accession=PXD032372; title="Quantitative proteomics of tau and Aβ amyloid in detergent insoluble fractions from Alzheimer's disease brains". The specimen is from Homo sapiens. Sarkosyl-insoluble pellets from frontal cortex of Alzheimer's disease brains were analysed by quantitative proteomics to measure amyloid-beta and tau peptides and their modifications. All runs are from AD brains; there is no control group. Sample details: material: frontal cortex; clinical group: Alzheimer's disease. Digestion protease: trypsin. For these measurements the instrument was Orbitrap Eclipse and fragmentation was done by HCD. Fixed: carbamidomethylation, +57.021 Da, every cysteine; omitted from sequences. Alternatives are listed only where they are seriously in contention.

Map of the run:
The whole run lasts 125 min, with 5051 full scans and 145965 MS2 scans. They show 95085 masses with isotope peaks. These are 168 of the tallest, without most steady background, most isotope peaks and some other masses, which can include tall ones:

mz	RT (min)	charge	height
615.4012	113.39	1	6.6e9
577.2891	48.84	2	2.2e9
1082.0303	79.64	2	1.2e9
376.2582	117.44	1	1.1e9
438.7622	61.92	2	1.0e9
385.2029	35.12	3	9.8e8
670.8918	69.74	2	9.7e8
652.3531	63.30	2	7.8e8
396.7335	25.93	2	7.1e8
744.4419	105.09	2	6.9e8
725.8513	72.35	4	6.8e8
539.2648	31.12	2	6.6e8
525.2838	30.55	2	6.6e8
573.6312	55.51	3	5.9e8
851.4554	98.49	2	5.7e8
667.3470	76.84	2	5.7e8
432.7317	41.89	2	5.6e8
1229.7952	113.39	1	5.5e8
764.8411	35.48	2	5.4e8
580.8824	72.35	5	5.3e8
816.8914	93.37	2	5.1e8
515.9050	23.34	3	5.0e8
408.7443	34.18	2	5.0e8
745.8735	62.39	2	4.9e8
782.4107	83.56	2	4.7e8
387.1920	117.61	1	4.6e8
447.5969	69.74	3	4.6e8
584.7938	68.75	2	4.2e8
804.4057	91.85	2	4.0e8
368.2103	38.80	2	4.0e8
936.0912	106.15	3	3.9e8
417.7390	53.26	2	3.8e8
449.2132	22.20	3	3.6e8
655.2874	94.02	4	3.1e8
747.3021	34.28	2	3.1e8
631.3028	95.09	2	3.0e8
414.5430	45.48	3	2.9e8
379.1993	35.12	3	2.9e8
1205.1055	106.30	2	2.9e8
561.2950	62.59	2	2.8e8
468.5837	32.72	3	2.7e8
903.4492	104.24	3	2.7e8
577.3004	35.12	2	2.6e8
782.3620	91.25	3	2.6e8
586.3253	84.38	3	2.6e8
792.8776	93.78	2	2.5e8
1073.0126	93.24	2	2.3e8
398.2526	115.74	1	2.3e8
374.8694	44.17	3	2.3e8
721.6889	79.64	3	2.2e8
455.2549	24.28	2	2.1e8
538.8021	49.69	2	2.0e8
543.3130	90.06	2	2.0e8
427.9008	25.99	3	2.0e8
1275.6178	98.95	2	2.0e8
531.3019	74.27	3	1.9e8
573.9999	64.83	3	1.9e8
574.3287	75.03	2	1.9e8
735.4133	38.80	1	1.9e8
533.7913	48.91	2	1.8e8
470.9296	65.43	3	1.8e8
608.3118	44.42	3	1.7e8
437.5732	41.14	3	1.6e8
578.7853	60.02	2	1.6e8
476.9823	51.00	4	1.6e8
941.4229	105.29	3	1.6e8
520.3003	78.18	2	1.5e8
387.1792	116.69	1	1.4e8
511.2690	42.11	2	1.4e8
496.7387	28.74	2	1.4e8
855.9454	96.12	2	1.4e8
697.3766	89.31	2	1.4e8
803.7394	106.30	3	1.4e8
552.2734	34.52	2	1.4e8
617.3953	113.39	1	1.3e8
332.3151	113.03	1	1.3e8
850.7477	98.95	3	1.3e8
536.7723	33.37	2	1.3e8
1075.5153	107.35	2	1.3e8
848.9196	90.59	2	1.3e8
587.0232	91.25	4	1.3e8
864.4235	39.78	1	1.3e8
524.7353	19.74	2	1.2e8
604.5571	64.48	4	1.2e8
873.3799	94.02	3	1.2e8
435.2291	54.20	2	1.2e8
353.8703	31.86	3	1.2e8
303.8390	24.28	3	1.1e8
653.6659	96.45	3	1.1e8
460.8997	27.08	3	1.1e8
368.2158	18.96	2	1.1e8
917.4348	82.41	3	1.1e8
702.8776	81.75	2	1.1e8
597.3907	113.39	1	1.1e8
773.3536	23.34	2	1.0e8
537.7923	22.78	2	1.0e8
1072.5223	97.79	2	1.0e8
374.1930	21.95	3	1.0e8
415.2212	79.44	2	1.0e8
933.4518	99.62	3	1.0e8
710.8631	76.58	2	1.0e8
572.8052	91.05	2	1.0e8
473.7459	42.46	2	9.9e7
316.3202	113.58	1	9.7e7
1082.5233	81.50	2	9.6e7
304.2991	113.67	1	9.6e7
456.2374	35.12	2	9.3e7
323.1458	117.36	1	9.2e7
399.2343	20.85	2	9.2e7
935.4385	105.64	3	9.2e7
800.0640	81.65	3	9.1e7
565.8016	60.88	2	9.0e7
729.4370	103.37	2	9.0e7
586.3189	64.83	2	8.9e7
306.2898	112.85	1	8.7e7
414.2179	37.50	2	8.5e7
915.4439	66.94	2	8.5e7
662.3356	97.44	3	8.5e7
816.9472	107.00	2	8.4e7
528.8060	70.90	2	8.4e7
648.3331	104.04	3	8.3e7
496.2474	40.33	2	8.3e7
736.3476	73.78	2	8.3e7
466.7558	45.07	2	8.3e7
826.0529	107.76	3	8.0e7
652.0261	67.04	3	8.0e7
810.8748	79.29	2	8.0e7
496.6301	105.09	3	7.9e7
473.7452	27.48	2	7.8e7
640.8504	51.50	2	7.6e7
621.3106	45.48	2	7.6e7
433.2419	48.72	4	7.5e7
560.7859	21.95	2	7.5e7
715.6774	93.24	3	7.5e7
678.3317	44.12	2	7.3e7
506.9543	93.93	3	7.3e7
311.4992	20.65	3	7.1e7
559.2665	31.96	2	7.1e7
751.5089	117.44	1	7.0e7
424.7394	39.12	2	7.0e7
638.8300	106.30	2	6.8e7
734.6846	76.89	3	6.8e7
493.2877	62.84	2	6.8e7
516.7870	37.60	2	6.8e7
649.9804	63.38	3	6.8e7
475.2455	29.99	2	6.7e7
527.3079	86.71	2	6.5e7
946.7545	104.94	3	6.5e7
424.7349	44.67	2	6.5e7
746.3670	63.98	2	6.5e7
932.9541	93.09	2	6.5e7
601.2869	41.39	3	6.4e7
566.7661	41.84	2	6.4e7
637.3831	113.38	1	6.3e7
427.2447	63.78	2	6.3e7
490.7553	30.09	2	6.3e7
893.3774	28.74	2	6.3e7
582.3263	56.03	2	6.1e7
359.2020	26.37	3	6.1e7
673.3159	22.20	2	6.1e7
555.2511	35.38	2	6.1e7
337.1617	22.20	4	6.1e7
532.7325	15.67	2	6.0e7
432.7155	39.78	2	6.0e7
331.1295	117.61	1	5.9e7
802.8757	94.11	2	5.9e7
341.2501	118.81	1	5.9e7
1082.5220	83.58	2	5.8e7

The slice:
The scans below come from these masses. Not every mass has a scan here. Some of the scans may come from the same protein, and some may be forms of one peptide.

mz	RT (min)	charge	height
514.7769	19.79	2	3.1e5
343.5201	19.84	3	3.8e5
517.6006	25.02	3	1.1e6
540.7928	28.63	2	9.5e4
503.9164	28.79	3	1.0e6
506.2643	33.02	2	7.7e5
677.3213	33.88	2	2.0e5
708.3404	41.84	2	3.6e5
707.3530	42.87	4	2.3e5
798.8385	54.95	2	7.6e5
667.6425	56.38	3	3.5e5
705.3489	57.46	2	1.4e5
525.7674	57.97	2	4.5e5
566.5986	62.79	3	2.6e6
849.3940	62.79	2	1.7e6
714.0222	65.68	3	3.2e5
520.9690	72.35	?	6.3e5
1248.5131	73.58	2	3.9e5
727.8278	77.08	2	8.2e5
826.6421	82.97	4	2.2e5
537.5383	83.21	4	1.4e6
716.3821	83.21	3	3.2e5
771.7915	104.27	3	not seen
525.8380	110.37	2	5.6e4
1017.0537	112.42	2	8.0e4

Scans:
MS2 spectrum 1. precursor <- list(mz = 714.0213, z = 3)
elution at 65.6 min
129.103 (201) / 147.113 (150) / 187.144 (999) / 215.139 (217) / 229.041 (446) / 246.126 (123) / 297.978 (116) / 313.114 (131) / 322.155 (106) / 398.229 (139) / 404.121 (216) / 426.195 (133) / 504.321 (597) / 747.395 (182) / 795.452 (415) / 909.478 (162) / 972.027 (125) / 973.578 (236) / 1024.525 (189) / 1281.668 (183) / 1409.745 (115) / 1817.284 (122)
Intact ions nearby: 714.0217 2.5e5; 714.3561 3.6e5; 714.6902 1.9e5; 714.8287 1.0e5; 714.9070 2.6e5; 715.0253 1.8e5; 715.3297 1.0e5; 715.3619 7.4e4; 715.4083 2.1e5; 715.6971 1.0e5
Candidate: TLDQCIQTGVDNPGHPFIK
ID confidence: 0.90
Lower-ranked matches: none in contention
From: Creatine kinase U-type, mitochondrial (CKMT1A, P12532) (or a close relative)
Peak labels: {"a2": 187.144, "y4": 504.321, "y7": 795.452, "b2": 215.139, "y1-H2O": 129.103, "y9": 1024.525, "y12": 1281.668, "y1": 147.113, "y7++": 398.229, "y13": 1409.745}

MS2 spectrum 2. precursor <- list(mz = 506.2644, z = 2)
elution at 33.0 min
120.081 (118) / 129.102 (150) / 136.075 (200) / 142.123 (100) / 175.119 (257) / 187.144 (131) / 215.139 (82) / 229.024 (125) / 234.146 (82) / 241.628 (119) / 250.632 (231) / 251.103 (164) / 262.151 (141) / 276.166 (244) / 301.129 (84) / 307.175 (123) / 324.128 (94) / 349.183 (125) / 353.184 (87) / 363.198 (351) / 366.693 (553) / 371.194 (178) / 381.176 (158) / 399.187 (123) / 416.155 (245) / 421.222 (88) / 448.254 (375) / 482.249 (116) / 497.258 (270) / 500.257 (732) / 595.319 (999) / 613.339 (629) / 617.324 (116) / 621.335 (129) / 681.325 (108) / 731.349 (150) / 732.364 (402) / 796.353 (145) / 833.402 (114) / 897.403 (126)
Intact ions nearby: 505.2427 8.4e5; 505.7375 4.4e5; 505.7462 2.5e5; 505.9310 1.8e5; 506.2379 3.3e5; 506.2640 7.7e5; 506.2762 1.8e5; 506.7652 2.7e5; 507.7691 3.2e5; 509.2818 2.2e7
Candidate: (-17.03)-QTSVLHTSR
ID confidence: 0.99
Lower-ranked matches: none in contention
From: Microtubule-associated serine/threonine-protein kinase 3 (MAST3, O60307)
Peak labels: {"y4": 500.257, "y5": 613.339, "b7-H2O": 732.364, "y3": 363.198, "parent-H2O++": 497.258, "y1": 175.119, "y4++": 250.632, "a4": 371.194, "b4-H2O": 381.176, "y2": 262.151, "y5++": 307.175, "b4": 399.187, "y4-H2O++": 241.628, "y4-H2O": 482.249}

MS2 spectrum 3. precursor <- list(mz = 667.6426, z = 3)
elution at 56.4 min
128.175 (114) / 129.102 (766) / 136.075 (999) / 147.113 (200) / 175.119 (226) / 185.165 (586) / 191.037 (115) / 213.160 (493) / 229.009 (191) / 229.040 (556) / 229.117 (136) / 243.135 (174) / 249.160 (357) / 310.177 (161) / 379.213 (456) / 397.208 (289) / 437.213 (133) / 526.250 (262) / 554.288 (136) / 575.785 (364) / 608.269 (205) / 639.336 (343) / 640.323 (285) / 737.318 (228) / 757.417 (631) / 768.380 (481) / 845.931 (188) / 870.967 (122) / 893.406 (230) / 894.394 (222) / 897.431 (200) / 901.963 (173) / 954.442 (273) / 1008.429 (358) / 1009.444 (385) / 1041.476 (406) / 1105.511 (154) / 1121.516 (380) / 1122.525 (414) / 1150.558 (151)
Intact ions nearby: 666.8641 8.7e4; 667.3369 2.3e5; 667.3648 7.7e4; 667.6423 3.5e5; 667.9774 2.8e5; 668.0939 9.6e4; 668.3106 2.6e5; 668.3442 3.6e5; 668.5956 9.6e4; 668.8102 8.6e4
Candidate: LYKYDYNSGEELESYK
ID confidence: 0.99
Lower-ranked matches: none in contention
From: Serine-threonine kinase receptor-associated protein (STRAP, Q9Y3F4)
Peak labels: {"Y immonium": 136.075, "y1-H2O": 129.102, "y6": 768.380, "y9": 1041.476, "a2": 249.160, "y5": 639.336, "y3": 397.208, "y8": 954.442, "y4": 526.250, "b10-H2O++": 608.269, "y1": 147.113, "y7": 897.431, "y2": 310.177}

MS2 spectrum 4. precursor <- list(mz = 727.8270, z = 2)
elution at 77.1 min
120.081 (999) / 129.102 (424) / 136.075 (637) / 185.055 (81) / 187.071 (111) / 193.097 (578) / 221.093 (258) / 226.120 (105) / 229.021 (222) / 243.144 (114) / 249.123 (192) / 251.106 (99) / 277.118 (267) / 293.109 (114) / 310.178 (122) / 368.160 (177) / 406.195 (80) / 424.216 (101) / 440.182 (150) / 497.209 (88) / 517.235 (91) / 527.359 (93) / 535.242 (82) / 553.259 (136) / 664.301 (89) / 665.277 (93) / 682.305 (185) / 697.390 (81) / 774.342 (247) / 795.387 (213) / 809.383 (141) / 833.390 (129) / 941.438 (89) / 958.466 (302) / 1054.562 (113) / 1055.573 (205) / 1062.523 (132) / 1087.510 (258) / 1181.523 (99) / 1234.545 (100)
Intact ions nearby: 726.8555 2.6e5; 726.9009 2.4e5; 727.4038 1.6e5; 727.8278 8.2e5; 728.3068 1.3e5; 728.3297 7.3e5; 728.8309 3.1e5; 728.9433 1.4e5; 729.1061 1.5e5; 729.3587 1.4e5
Candidate: GYFEYIEENKY
ID confidence: 0.99
Lower-ranked matches: none in contention
From: Heterogeneous nuclear ribonucleoprotein U (HNRNPU, Q00839)
Peak labels: {"F immonium": 120.081, "Y immonium": 136.075, "a2": 193.097, "y7": 958.466, "internal FE": 277.118, "b2": 221.093, "y8": 1087.510, "y6": 795.387, "internal FE-CO": 249.123, "y5": 682.305, "b3": 368.160, "internal YFE": 440.182, "y4": 553.259, "y2": 310.178, "internal NK": 243.144, "y3": 424.216, "y9": 1234.545, "y5-NH3": 665.277, "y5-H2O": 664.301, "y7-NH3": 941.438, "b4": 497.209, "y4-H2O": 535.242, "internal EYI": 406.195}

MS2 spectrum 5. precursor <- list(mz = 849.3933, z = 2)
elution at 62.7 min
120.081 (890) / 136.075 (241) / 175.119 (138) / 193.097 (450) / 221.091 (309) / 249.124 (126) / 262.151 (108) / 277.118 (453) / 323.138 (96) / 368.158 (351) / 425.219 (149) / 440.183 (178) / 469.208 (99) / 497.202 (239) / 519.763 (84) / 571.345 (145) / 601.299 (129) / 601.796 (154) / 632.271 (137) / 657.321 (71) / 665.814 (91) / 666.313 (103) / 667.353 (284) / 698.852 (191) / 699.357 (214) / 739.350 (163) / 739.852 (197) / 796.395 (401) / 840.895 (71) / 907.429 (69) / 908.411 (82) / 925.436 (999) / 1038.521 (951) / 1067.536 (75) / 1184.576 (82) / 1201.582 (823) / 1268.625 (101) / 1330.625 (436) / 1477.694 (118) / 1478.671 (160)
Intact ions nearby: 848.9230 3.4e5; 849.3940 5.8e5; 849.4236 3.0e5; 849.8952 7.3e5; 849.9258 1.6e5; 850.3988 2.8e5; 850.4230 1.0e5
Compared with scan 4, this peptide measures about 243.13 Da heavier. The peaks in common include scan 4's b2, b3 and b4. Moved by the same mass: that scan's y3 to 667.353 (y5 here), y4 to 796.395 (y6 here), y5 to 925.436 (y7 here), y6 to 1038.521 (y8 here), y7 to 1201.582 (y9 here).
Candidate: GYFEYIEENKYSR
ID confidence: 0.99
Lower-ranked matches: none in contention
From: Heterogeneous nuclear ribonucleoprotein U (HNRNPU, Q00839)
Peak labels: {"y7": 925.436, "y8": 1038.521, "F immonium": 120.081, "y9": 1201.582, "internal FE": 277.118, "a2": 193.097, "y10": 1330.625, "y6": 796.395, "b3": 368.158, "b2": 221.091, "y5": 667.353, "Y immonium": 136.075, "b4": 497.202, "y11++ isotope": 739.852, "internal YFE": 440.183, "y11++": 739.350, "y9++ isotope": 601.796, "y3": 425.219, "y1": 175.119, "y9++": 601.299, "internal FE-CO": 249.124, "y11": 1477.694, "y2": 262.151, "y10++ isotope": 666.313, "a4": 469.208, "y10++": 665.814, "y8++": 519.763, "y7-NH3": 908.411, "y7-H2O": 907.429}

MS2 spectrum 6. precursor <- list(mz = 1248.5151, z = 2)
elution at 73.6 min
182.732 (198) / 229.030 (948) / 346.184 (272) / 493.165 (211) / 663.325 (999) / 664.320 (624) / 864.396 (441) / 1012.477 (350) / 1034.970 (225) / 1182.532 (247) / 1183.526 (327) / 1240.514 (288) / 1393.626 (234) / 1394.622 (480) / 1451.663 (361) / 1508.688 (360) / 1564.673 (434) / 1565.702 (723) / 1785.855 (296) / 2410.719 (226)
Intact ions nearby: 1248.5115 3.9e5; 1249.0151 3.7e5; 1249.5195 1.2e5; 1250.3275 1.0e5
Candidate: GFGDGYN(+0.98)GYGGGPGGGNFGGSPGYGGGR
ID confidence: 0.50
Lower-ranked matches: GFGDGYNGYGGGPGGGN(+0.98)FGGSPGYGGGR, 0.05
From: Heterogeneous nuclear ribonucleoproteins A2/B1 (HNRNPA2B1, P22626), if the peptide is right
Peak labels, taking the likeliest candidate: {"y7": 663.325, "y10": 864.396, "y13 isotope": 1183.526, "y4": 346.184, "y13": 1182.532, "y16": 1393.626}

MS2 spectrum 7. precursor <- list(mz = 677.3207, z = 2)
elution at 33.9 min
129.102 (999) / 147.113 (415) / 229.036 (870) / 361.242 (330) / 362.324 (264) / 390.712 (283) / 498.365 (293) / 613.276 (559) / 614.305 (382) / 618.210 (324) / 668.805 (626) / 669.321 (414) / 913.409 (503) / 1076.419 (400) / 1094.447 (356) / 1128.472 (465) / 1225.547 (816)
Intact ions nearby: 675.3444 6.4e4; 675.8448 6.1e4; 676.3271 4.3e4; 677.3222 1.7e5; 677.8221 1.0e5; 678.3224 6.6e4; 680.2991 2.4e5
Candidate: KPCESDFETIK
ID confidence: 0.99
Lower-ranked matches: none in contention
From: Microtubule-associated serine/threonine-protein kinase 3 (MAST3, O60307)
Peak labels: {"y1-H2O": 129.102, "y10": 1225.547, "parent-NH3++": 668.805, "y10++": 613.276, "y9": 1128.472, "y1": 147.113, "b9-H2O": 1076.419, "b9": 1094.447, "y3": 361.242}

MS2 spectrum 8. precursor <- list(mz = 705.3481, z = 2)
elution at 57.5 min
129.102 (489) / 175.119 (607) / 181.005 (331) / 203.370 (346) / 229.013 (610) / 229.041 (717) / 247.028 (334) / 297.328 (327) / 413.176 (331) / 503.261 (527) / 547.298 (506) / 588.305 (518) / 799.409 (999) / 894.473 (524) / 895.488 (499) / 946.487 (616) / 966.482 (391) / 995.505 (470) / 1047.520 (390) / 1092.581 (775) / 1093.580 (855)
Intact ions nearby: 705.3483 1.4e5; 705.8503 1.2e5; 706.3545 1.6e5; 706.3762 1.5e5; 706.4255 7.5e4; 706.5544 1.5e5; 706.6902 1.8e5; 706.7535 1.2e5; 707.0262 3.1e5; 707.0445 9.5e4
Candidate: no confident match

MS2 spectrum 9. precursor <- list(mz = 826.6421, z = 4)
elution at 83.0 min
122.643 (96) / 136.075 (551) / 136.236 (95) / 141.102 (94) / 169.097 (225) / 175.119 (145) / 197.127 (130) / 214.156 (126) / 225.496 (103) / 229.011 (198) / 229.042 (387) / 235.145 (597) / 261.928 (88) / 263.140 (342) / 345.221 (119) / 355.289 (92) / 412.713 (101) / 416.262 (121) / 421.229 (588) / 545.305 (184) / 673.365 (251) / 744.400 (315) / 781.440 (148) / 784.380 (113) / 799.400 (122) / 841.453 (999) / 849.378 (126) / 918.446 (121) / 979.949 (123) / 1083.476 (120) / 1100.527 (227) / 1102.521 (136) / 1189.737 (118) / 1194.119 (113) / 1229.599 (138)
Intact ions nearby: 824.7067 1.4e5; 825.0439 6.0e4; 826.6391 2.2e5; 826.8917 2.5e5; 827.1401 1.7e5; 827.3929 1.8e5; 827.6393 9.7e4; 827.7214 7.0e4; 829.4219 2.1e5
Candidate: VYMGDSDVYTVHHVVWSVEDGSPAQEAGLR
ID confidence: 0.90
Lower-ranked matches: none in contention
From: Microtubule-associated serine/threonine-protein kinase 3 (MAST3, O60307)
Peak labels: {"y8": 841.453, "a2": 235.145, "y8++": 421.229, "Y immonium": 136.075, "b2": 263.140, "y7": 744.400, "y6": 673.365, "y11": 1100.527, "internal PA": 169.097, "y5": 545.305, "y1": 175.119, "b19++": 1102.521, "y4": 416.262, "y3": 345.221, "y8-NH3++": 412.713, "internal PA-CO": 141.102}

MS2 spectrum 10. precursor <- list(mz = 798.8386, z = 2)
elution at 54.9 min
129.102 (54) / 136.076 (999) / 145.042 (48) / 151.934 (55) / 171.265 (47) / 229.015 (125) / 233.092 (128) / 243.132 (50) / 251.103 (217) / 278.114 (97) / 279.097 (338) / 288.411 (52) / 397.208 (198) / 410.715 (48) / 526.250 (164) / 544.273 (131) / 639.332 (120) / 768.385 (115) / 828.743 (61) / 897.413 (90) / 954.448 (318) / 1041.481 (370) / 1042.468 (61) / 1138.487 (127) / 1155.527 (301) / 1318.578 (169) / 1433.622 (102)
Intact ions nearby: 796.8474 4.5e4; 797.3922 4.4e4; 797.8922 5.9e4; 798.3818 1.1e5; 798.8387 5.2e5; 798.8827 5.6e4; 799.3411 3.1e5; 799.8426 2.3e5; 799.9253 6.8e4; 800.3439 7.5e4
Against scan 3, the neutral mass is about 404.24 Da lighter. Recurring here: that scan's y3, y4, y5, y6, y7, y8 and y9.
Candidate: YDYNSGEELESYK
ID confidence: 0.99
Lower-ranked matches: none in contention
From: Serine-threonine kinase receptor-associated protein (STRAP, Q9Y3F4)
Peak labels: {"Y immonium": 136.076, "y9": 1041.481, "b2": 279.097, "y8": 954.448, "y10": 1155.527, "a2": 251.103, "y3": 397.208, "y11": 1318.578, "y4": 526.250, "y10-NH3": 1138.487, "y5": 639.332, "y6": 768.385, "y12": 1433.622, "internal YN": 278.114, "y7": 897.413, "y1-H2O": 129.102, "internal EL": 243.132}

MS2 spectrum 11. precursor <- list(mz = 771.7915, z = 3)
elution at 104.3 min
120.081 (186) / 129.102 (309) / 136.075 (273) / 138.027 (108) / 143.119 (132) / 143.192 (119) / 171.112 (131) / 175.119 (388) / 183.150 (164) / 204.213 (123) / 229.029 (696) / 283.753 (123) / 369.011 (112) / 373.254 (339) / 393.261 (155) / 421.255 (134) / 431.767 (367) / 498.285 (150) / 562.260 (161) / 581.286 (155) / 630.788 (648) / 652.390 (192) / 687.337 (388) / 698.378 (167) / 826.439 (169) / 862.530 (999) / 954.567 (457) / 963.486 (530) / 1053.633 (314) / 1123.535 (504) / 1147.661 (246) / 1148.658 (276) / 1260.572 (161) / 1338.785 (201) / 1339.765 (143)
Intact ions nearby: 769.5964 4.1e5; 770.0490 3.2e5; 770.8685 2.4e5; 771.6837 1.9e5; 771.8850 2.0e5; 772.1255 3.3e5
Candidate: KLAQTLGLEVLGDIPLHLNIR
ID confidence: 0.90
Lower-ranked matches: none in contention
From: Iron-sulfur cluster transfer protein NUBPL (NUBPL, Q8TB37)
Peak labels: {"y7": 862.530, "b9": 954.567, "y1": 175.119, "y7++": 431.767, "b10": 1053.633, "y10 isotope": 1148.658, "y10": 1147.661, "y5": 652.390}

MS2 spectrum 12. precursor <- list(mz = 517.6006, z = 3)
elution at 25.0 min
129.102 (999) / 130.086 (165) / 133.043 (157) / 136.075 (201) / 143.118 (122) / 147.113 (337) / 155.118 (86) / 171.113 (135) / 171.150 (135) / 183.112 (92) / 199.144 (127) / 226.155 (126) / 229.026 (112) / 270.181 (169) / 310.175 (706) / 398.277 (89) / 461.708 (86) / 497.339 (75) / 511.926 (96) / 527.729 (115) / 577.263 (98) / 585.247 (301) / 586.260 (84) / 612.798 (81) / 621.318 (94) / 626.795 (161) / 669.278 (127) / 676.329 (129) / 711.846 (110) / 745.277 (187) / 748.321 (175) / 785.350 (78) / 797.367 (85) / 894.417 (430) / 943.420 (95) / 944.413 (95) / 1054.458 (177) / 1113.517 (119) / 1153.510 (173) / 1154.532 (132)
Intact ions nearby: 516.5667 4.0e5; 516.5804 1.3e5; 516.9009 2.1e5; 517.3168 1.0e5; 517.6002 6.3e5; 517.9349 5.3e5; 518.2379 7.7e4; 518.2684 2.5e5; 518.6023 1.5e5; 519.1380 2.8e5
Candidate: KAVVVCPKDEDYK
ID confidence: 0.99
Lower-ranked matches: none in contention
From: Heterogeneous nuclear ribonucleoprotein U (HNRNPU, Q00839)
Peak labels: {"y1-H2O": 129.102, "y2": 310.175, "y7": 894.417, "y1": 147.113, "internal PKDED": 585.247, "Y immonium": 136.075, "y8": 1054.458, "y9": 1153.510, "internal AVV": 270.181, "y1-NH3": 130.086, "y10++": 626.795, "C(cam) immonium": 133.043, "internal AV": 171.113, "internal VV-CO": 171.150, "y11++": 676.329, "internal VV": 199.144, "y5": 669.278, "internal PK": 226.155, "internal AV-CO": 143.118, "y8++": 527.729, "y12++": 711.846, "y9++": 577.263, "parent-NH3+++": 511.926, "b11++": 621.318, "b2-NH3": 183.112, "b4": 398.277, "y6": 797.367, "b11-NH3++": 612.798, "b5": 497.339}

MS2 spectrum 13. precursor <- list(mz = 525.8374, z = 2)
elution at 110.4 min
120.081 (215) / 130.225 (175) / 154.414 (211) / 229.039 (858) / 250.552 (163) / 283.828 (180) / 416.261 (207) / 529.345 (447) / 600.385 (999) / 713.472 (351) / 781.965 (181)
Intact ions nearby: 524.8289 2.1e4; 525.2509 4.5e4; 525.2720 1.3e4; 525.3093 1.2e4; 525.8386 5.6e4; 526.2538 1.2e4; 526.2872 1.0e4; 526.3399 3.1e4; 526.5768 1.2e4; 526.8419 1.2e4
Candidate: (-17.03)-QLLLALLQR
ID confidence: 0.99
Lower-ranked matches: none in contention
From: Serine/threonine-protein kinase ULK1 (ULK1, O75385)
Peak labels: {"y5": 600.385, "y4": 529.345, "y6": 713.472, "y3": 416.261}

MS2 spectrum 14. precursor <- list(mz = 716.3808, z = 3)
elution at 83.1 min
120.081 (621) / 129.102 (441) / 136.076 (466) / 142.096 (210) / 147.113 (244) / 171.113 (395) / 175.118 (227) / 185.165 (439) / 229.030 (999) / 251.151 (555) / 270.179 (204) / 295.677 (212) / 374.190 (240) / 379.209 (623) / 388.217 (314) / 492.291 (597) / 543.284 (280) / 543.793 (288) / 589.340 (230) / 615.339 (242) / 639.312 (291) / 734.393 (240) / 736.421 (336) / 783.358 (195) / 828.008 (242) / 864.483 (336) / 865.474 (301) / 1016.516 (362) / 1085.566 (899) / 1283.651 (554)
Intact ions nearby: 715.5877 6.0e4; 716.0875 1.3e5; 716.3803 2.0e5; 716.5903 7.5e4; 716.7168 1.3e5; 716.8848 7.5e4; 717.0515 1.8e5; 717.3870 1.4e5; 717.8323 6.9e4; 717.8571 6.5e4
Candidate: LHQLPFQPTPDELHFLSK
ID confidence: 0.90
Lower-ranked matches: none in contention
From: Microtubule-associated serine/threonine-protein kinase 3 (MAST3, O60307)
Peak labels: {"y9": 1085.566, "b3": 379.209, "F immonium": 120.081, "b4": 492.291, "b2": 251.151, "y11": 1283.651, "y1-H2O": 129.102, "b6": 736.421, "b7": 864.483, "y9++": 543.284, "y1": 147.113, "b5": 589.340}

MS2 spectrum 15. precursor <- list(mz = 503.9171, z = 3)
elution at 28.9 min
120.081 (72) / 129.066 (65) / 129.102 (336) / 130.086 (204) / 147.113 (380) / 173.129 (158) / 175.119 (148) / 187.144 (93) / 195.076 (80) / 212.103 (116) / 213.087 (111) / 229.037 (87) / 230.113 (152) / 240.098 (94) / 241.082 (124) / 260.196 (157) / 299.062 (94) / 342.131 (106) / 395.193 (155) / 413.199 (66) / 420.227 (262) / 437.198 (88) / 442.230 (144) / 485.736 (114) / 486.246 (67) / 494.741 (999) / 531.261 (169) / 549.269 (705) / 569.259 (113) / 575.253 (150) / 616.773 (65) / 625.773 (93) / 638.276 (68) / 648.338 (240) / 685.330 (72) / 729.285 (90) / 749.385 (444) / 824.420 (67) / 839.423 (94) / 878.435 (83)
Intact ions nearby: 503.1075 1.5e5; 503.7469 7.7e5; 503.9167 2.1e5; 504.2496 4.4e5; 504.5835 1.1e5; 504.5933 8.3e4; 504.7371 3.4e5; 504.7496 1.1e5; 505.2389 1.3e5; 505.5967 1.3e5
Candidate: RKPCESDFETIK
ID confidence: 0.90
Lower-ranked matches: none in contention
From: Microtubule-associated serine/threonine-protein kinase 3 (MAST3, O60307)
Peak labels: {"y1": 147.113, "y1-H2O": 129.102, "y1-NH3": 130.086, "y2": 260.196, "b9++": 575.253, "y7": 839.423, "b10++": 625.773, "b7++": 437.198, "F immonium": 120.081, "b10-H2O++": 616.773}

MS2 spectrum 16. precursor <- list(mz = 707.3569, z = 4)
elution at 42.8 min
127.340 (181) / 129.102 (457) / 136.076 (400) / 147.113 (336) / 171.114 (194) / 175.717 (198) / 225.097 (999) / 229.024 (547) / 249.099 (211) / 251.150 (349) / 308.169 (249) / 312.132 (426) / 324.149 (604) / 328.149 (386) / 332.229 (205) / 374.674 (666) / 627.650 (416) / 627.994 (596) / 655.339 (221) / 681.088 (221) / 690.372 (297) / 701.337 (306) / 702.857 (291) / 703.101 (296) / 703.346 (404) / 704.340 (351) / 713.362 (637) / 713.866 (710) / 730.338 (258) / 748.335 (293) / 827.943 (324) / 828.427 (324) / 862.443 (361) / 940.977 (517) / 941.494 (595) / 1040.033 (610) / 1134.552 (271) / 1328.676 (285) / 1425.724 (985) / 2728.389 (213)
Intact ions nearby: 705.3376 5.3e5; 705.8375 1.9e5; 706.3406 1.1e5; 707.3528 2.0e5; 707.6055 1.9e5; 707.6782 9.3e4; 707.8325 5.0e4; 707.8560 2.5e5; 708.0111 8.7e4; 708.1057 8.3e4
Candidate: SHSPTHTPTPETKPPTEDELQQQIK
ID confidence: 0.90
Lower-ranked matches: none in contention
From: Regulator of G-protein signaling 7 (RGS7, P49802)
Peak labels: {"b2": 225.097, "y12": 1425.724, "y12++ isotope": 713.866, "b7++": 374.674, "y12++": 713.362, "y18++": 1040.033, "b6++": 324.149, "y16++": 940.977, "y1-H2O": 129.102, "b3": 312.132, "y16+++": 627.650, "parent-NH3++++ isotope": 703.346, "internal TPE": 328.149, "y1": 147.113, "y14++": 827.943, "b13++": 701.337, "parent-NH3++++": 703.101, "b7": 748.335, "parent-H2O++++": 702.857, "y11": 1328.676, "b7-H2O": 730.338}

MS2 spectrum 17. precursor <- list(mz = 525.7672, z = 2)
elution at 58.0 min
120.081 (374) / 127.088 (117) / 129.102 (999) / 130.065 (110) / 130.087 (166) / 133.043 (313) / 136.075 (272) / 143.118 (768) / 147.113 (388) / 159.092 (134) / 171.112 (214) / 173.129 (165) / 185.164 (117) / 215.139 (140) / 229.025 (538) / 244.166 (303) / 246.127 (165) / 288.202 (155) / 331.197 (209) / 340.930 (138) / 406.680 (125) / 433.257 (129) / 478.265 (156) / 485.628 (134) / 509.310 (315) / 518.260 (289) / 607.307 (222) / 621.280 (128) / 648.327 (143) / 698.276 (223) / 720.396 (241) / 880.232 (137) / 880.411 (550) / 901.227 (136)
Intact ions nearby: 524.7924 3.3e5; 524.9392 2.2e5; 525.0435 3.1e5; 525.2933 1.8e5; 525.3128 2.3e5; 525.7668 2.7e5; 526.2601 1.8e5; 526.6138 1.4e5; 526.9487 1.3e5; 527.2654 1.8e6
Candidate: AVCLEFSPK
ID confidence: 0.99
Lower-ranked matches: none in contention
From: Eukaryotic translation initiation factor 2A (EIF2A, Q9BY44)
Peak labels: {"y1-H2O": 129.102, "a2": 143.118, "y7": 880.411, "y1": 147.113, "F immonium": 120.081, "C(cam) immonium": 133.043, "y2": 244.166, "y6": 720.396, "y5": 607.307, "b2": 171.112, "y3": 331.197, "y1-NH3": 130.087, "y4": 478.265}

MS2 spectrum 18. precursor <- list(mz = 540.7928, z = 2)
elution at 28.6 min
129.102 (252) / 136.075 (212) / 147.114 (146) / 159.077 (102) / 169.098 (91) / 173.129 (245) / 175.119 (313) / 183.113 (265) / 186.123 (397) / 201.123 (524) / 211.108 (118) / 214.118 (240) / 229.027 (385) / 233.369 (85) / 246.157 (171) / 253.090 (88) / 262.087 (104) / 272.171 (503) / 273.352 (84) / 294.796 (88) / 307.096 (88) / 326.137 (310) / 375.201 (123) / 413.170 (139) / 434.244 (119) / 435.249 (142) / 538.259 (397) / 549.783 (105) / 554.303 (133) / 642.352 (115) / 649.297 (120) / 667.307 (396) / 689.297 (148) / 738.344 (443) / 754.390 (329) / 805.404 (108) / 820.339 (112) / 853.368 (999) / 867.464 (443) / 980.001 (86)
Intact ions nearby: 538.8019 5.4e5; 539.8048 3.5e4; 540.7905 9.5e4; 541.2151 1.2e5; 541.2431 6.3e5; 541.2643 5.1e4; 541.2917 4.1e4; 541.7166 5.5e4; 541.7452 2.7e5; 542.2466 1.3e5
Candidate: NVIAEHEIR
ID confidence: 0.60
Lower-ranked matches: none in contention
From: Ankyrin repeat and SAM domain-containing protein 1A (ANKS1A, Q92625), if the peptide is right
Peak labels: {"y7": 867.464, "a2": 186.123, "y6": 754.390, "y1": 175.119, "b2": 214.118, "y4": 554.303, "y7++": 434.244}

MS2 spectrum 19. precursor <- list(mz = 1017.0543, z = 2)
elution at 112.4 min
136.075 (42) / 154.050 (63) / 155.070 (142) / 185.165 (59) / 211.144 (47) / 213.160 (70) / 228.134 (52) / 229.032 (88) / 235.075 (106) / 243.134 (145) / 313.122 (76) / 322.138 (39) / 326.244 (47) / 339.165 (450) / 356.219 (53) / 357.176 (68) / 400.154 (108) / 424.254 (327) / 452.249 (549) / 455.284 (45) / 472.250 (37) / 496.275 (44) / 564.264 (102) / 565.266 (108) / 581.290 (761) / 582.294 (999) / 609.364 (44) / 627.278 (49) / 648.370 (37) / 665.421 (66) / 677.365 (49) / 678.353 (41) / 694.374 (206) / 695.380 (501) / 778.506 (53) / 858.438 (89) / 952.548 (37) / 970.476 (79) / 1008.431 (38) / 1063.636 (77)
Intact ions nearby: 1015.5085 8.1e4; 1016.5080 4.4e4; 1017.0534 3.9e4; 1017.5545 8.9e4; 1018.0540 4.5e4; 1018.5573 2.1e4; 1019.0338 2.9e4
Candidate: VILEPLIGDLPFVGAVSM(+15.99)F
ID confidence: 0.90
Lower-ranked matches: none in contention
From: Extended synaptotagmin-1 (ESYT1, Q9BSJ8)
Peak labels: {"y3": 400.154, "y9": 970.476, "b10": 1063.636, "y2": 313.122, "b2": 213.160, "b6": 665.421, "a2": 185.165, "b7": 778.506, "y6": 627.278, "b3": 326.244, "b4": 455.284}

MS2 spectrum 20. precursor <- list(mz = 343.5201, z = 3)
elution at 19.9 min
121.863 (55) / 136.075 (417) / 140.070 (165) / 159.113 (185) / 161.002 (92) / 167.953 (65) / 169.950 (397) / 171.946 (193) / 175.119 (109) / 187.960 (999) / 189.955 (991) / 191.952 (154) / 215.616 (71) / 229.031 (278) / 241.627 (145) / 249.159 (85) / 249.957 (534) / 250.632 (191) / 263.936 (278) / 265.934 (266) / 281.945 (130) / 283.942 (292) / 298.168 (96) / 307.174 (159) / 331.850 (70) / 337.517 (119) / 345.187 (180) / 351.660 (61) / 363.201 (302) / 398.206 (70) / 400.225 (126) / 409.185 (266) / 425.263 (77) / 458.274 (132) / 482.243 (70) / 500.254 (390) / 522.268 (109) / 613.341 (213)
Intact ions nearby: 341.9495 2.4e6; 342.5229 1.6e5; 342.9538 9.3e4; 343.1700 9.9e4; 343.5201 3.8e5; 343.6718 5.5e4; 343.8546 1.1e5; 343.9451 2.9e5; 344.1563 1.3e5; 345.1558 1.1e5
Relative to scan 2, the neutral mass is about 17.02 Da heavier. Recurring here: that scan's y1, y3, y4, y4++, y5 and y5++.
Candidate: QTSVLHTSR
ID confidence: 0.99
Lower-ranked matches: none in contention
From: Microtubule-associated serine/threonine-protein kinase 3 (MAST3, O60307)
Peak labels: {"y4": 500.254, "y3": 363.201, "y5": 613.341, "y4++": 250.632, "y3-H2O": 345.187, "y5++": 307.174, "y4-H2O++": 241.627, "y7++": 400.225, "parent-H2O+++": 337.517, "y1": 175.119, "y5-H2O++": 298.168, "y4-H2O": 482.243, "b4-H2O": 398.206}

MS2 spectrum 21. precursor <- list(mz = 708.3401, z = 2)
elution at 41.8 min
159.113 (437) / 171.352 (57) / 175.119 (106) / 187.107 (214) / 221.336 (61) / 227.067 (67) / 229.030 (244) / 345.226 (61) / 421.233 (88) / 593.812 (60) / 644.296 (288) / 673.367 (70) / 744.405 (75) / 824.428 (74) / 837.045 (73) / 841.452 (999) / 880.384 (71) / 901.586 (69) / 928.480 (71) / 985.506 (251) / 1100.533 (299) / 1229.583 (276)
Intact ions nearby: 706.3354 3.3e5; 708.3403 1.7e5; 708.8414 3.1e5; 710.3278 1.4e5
Compared with scan 9, this peptide measures about 1887.87 Da lighter. Shared peaks include that scan's y1, y3, y6, y7, y8, y8++ and y11.
Candidate: SVEDGSPAQEAGLR
ID confidence: 0.99
Lower-ranked matches: none in contention
From: Microtubule-associated serine/threonine-protein kinase 3 (MAST3, O60307)
Peak labels: {"y8": 841.452, "a2": 159.113, "y11": 1100.533, "y12": 1229.583, "y10": 985.506, "b2": 187.107, "y1": 175.119, "y8++": 421.233, "y7": 744.405, "y8-NH3": 824.428, "y9": 928.480, "y6": 673.367, "y3": 345.226}

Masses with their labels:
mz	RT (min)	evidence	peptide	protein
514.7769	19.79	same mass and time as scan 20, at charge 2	QTSVLHTSR	MAST3
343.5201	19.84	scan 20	QTSVLHTSR	MAST3
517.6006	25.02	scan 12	KAVVVCPKDEDYK	HNRNPU
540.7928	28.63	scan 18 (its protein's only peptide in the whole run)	NVIAEHEIR (uncertain)	ANKS1A, if the peptide is right (rests on one peptide)
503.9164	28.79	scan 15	RKPCESDFETIK	MAST3
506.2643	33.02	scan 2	(-17.03)-QTSVLHTSR	MAST3
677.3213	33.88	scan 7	KPCESDFETIK	MAST3
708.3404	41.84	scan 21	SVEDGSPAQEAGLR	MAST3
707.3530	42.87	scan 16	SHSPTHTPTPETKPPTEDELQQQIK	RGS7
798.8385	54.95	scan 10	YDYNSGEELESYK	STRAP
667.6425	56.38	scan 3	LYKYDYNSGEELESYK	STRAP
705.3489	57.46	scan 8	no label	-
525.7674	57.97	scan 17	AVCLEFSPK	EIF2A
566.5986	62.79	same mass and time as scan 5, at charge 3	GYFEYIEENKYSR	HNRNPU
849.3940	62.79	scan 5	GYFEYIEENKYSR	HNRNPU
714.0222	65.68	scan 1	TLDQCIQTGVDNPGHPFIK	CKMT1A (or a close relative)
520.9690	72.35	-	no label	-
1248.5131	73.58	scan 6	GFGDGYN(+0.98)GYGGGPGGGNFGGSPGYGGGR (only a guess)	HNRNPA2B1, if the peptide is right
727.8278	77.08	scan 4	GYFEYIEENKY	HNRNPU
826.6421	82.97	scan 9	VYMGDSDVYTVHHVVWSVEDGSPAQEAGLR	MAST3
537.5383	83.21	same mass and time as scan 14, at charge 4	LHQLPFQPTPDELHFLSK	MAST3
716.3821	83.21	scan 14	LHQLPFQPTPDELHFLSK	MAST3
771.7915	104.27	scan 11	KLAQTLGLEVLGDIPLHLNIR	NUBPL
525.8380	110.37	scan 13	(-17.03)-QLLLALLQR	ULK1
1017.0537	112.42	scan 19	VILEPLIGDLPFVGAVSM(+15.99)F	ESYT1

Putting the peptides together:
- Scans 2, 7, 9, 14, 15, 20 and 21: 6 peptides of Microtubule-associated serine/threonine-protein kinase 3 (MAST3, O60307). These scans cover residues 113-130, 360-371, 969-998 and 1082-1090 of its 1309 residues.
- Scans 3 and 10: 2 peptides of Serine-threonine kinase receptor-associated protein (STRAP, Q9Y3F4). These scans cover residues 247-262 of its 350 residues.
- Scans 4, 5 and 12: 3 peptides of Heterogeneous nuclear ribonucleoprotein U (HNRNPU, Q00839). These scans cover residues 256-268 and 602-614 of its 825 residues.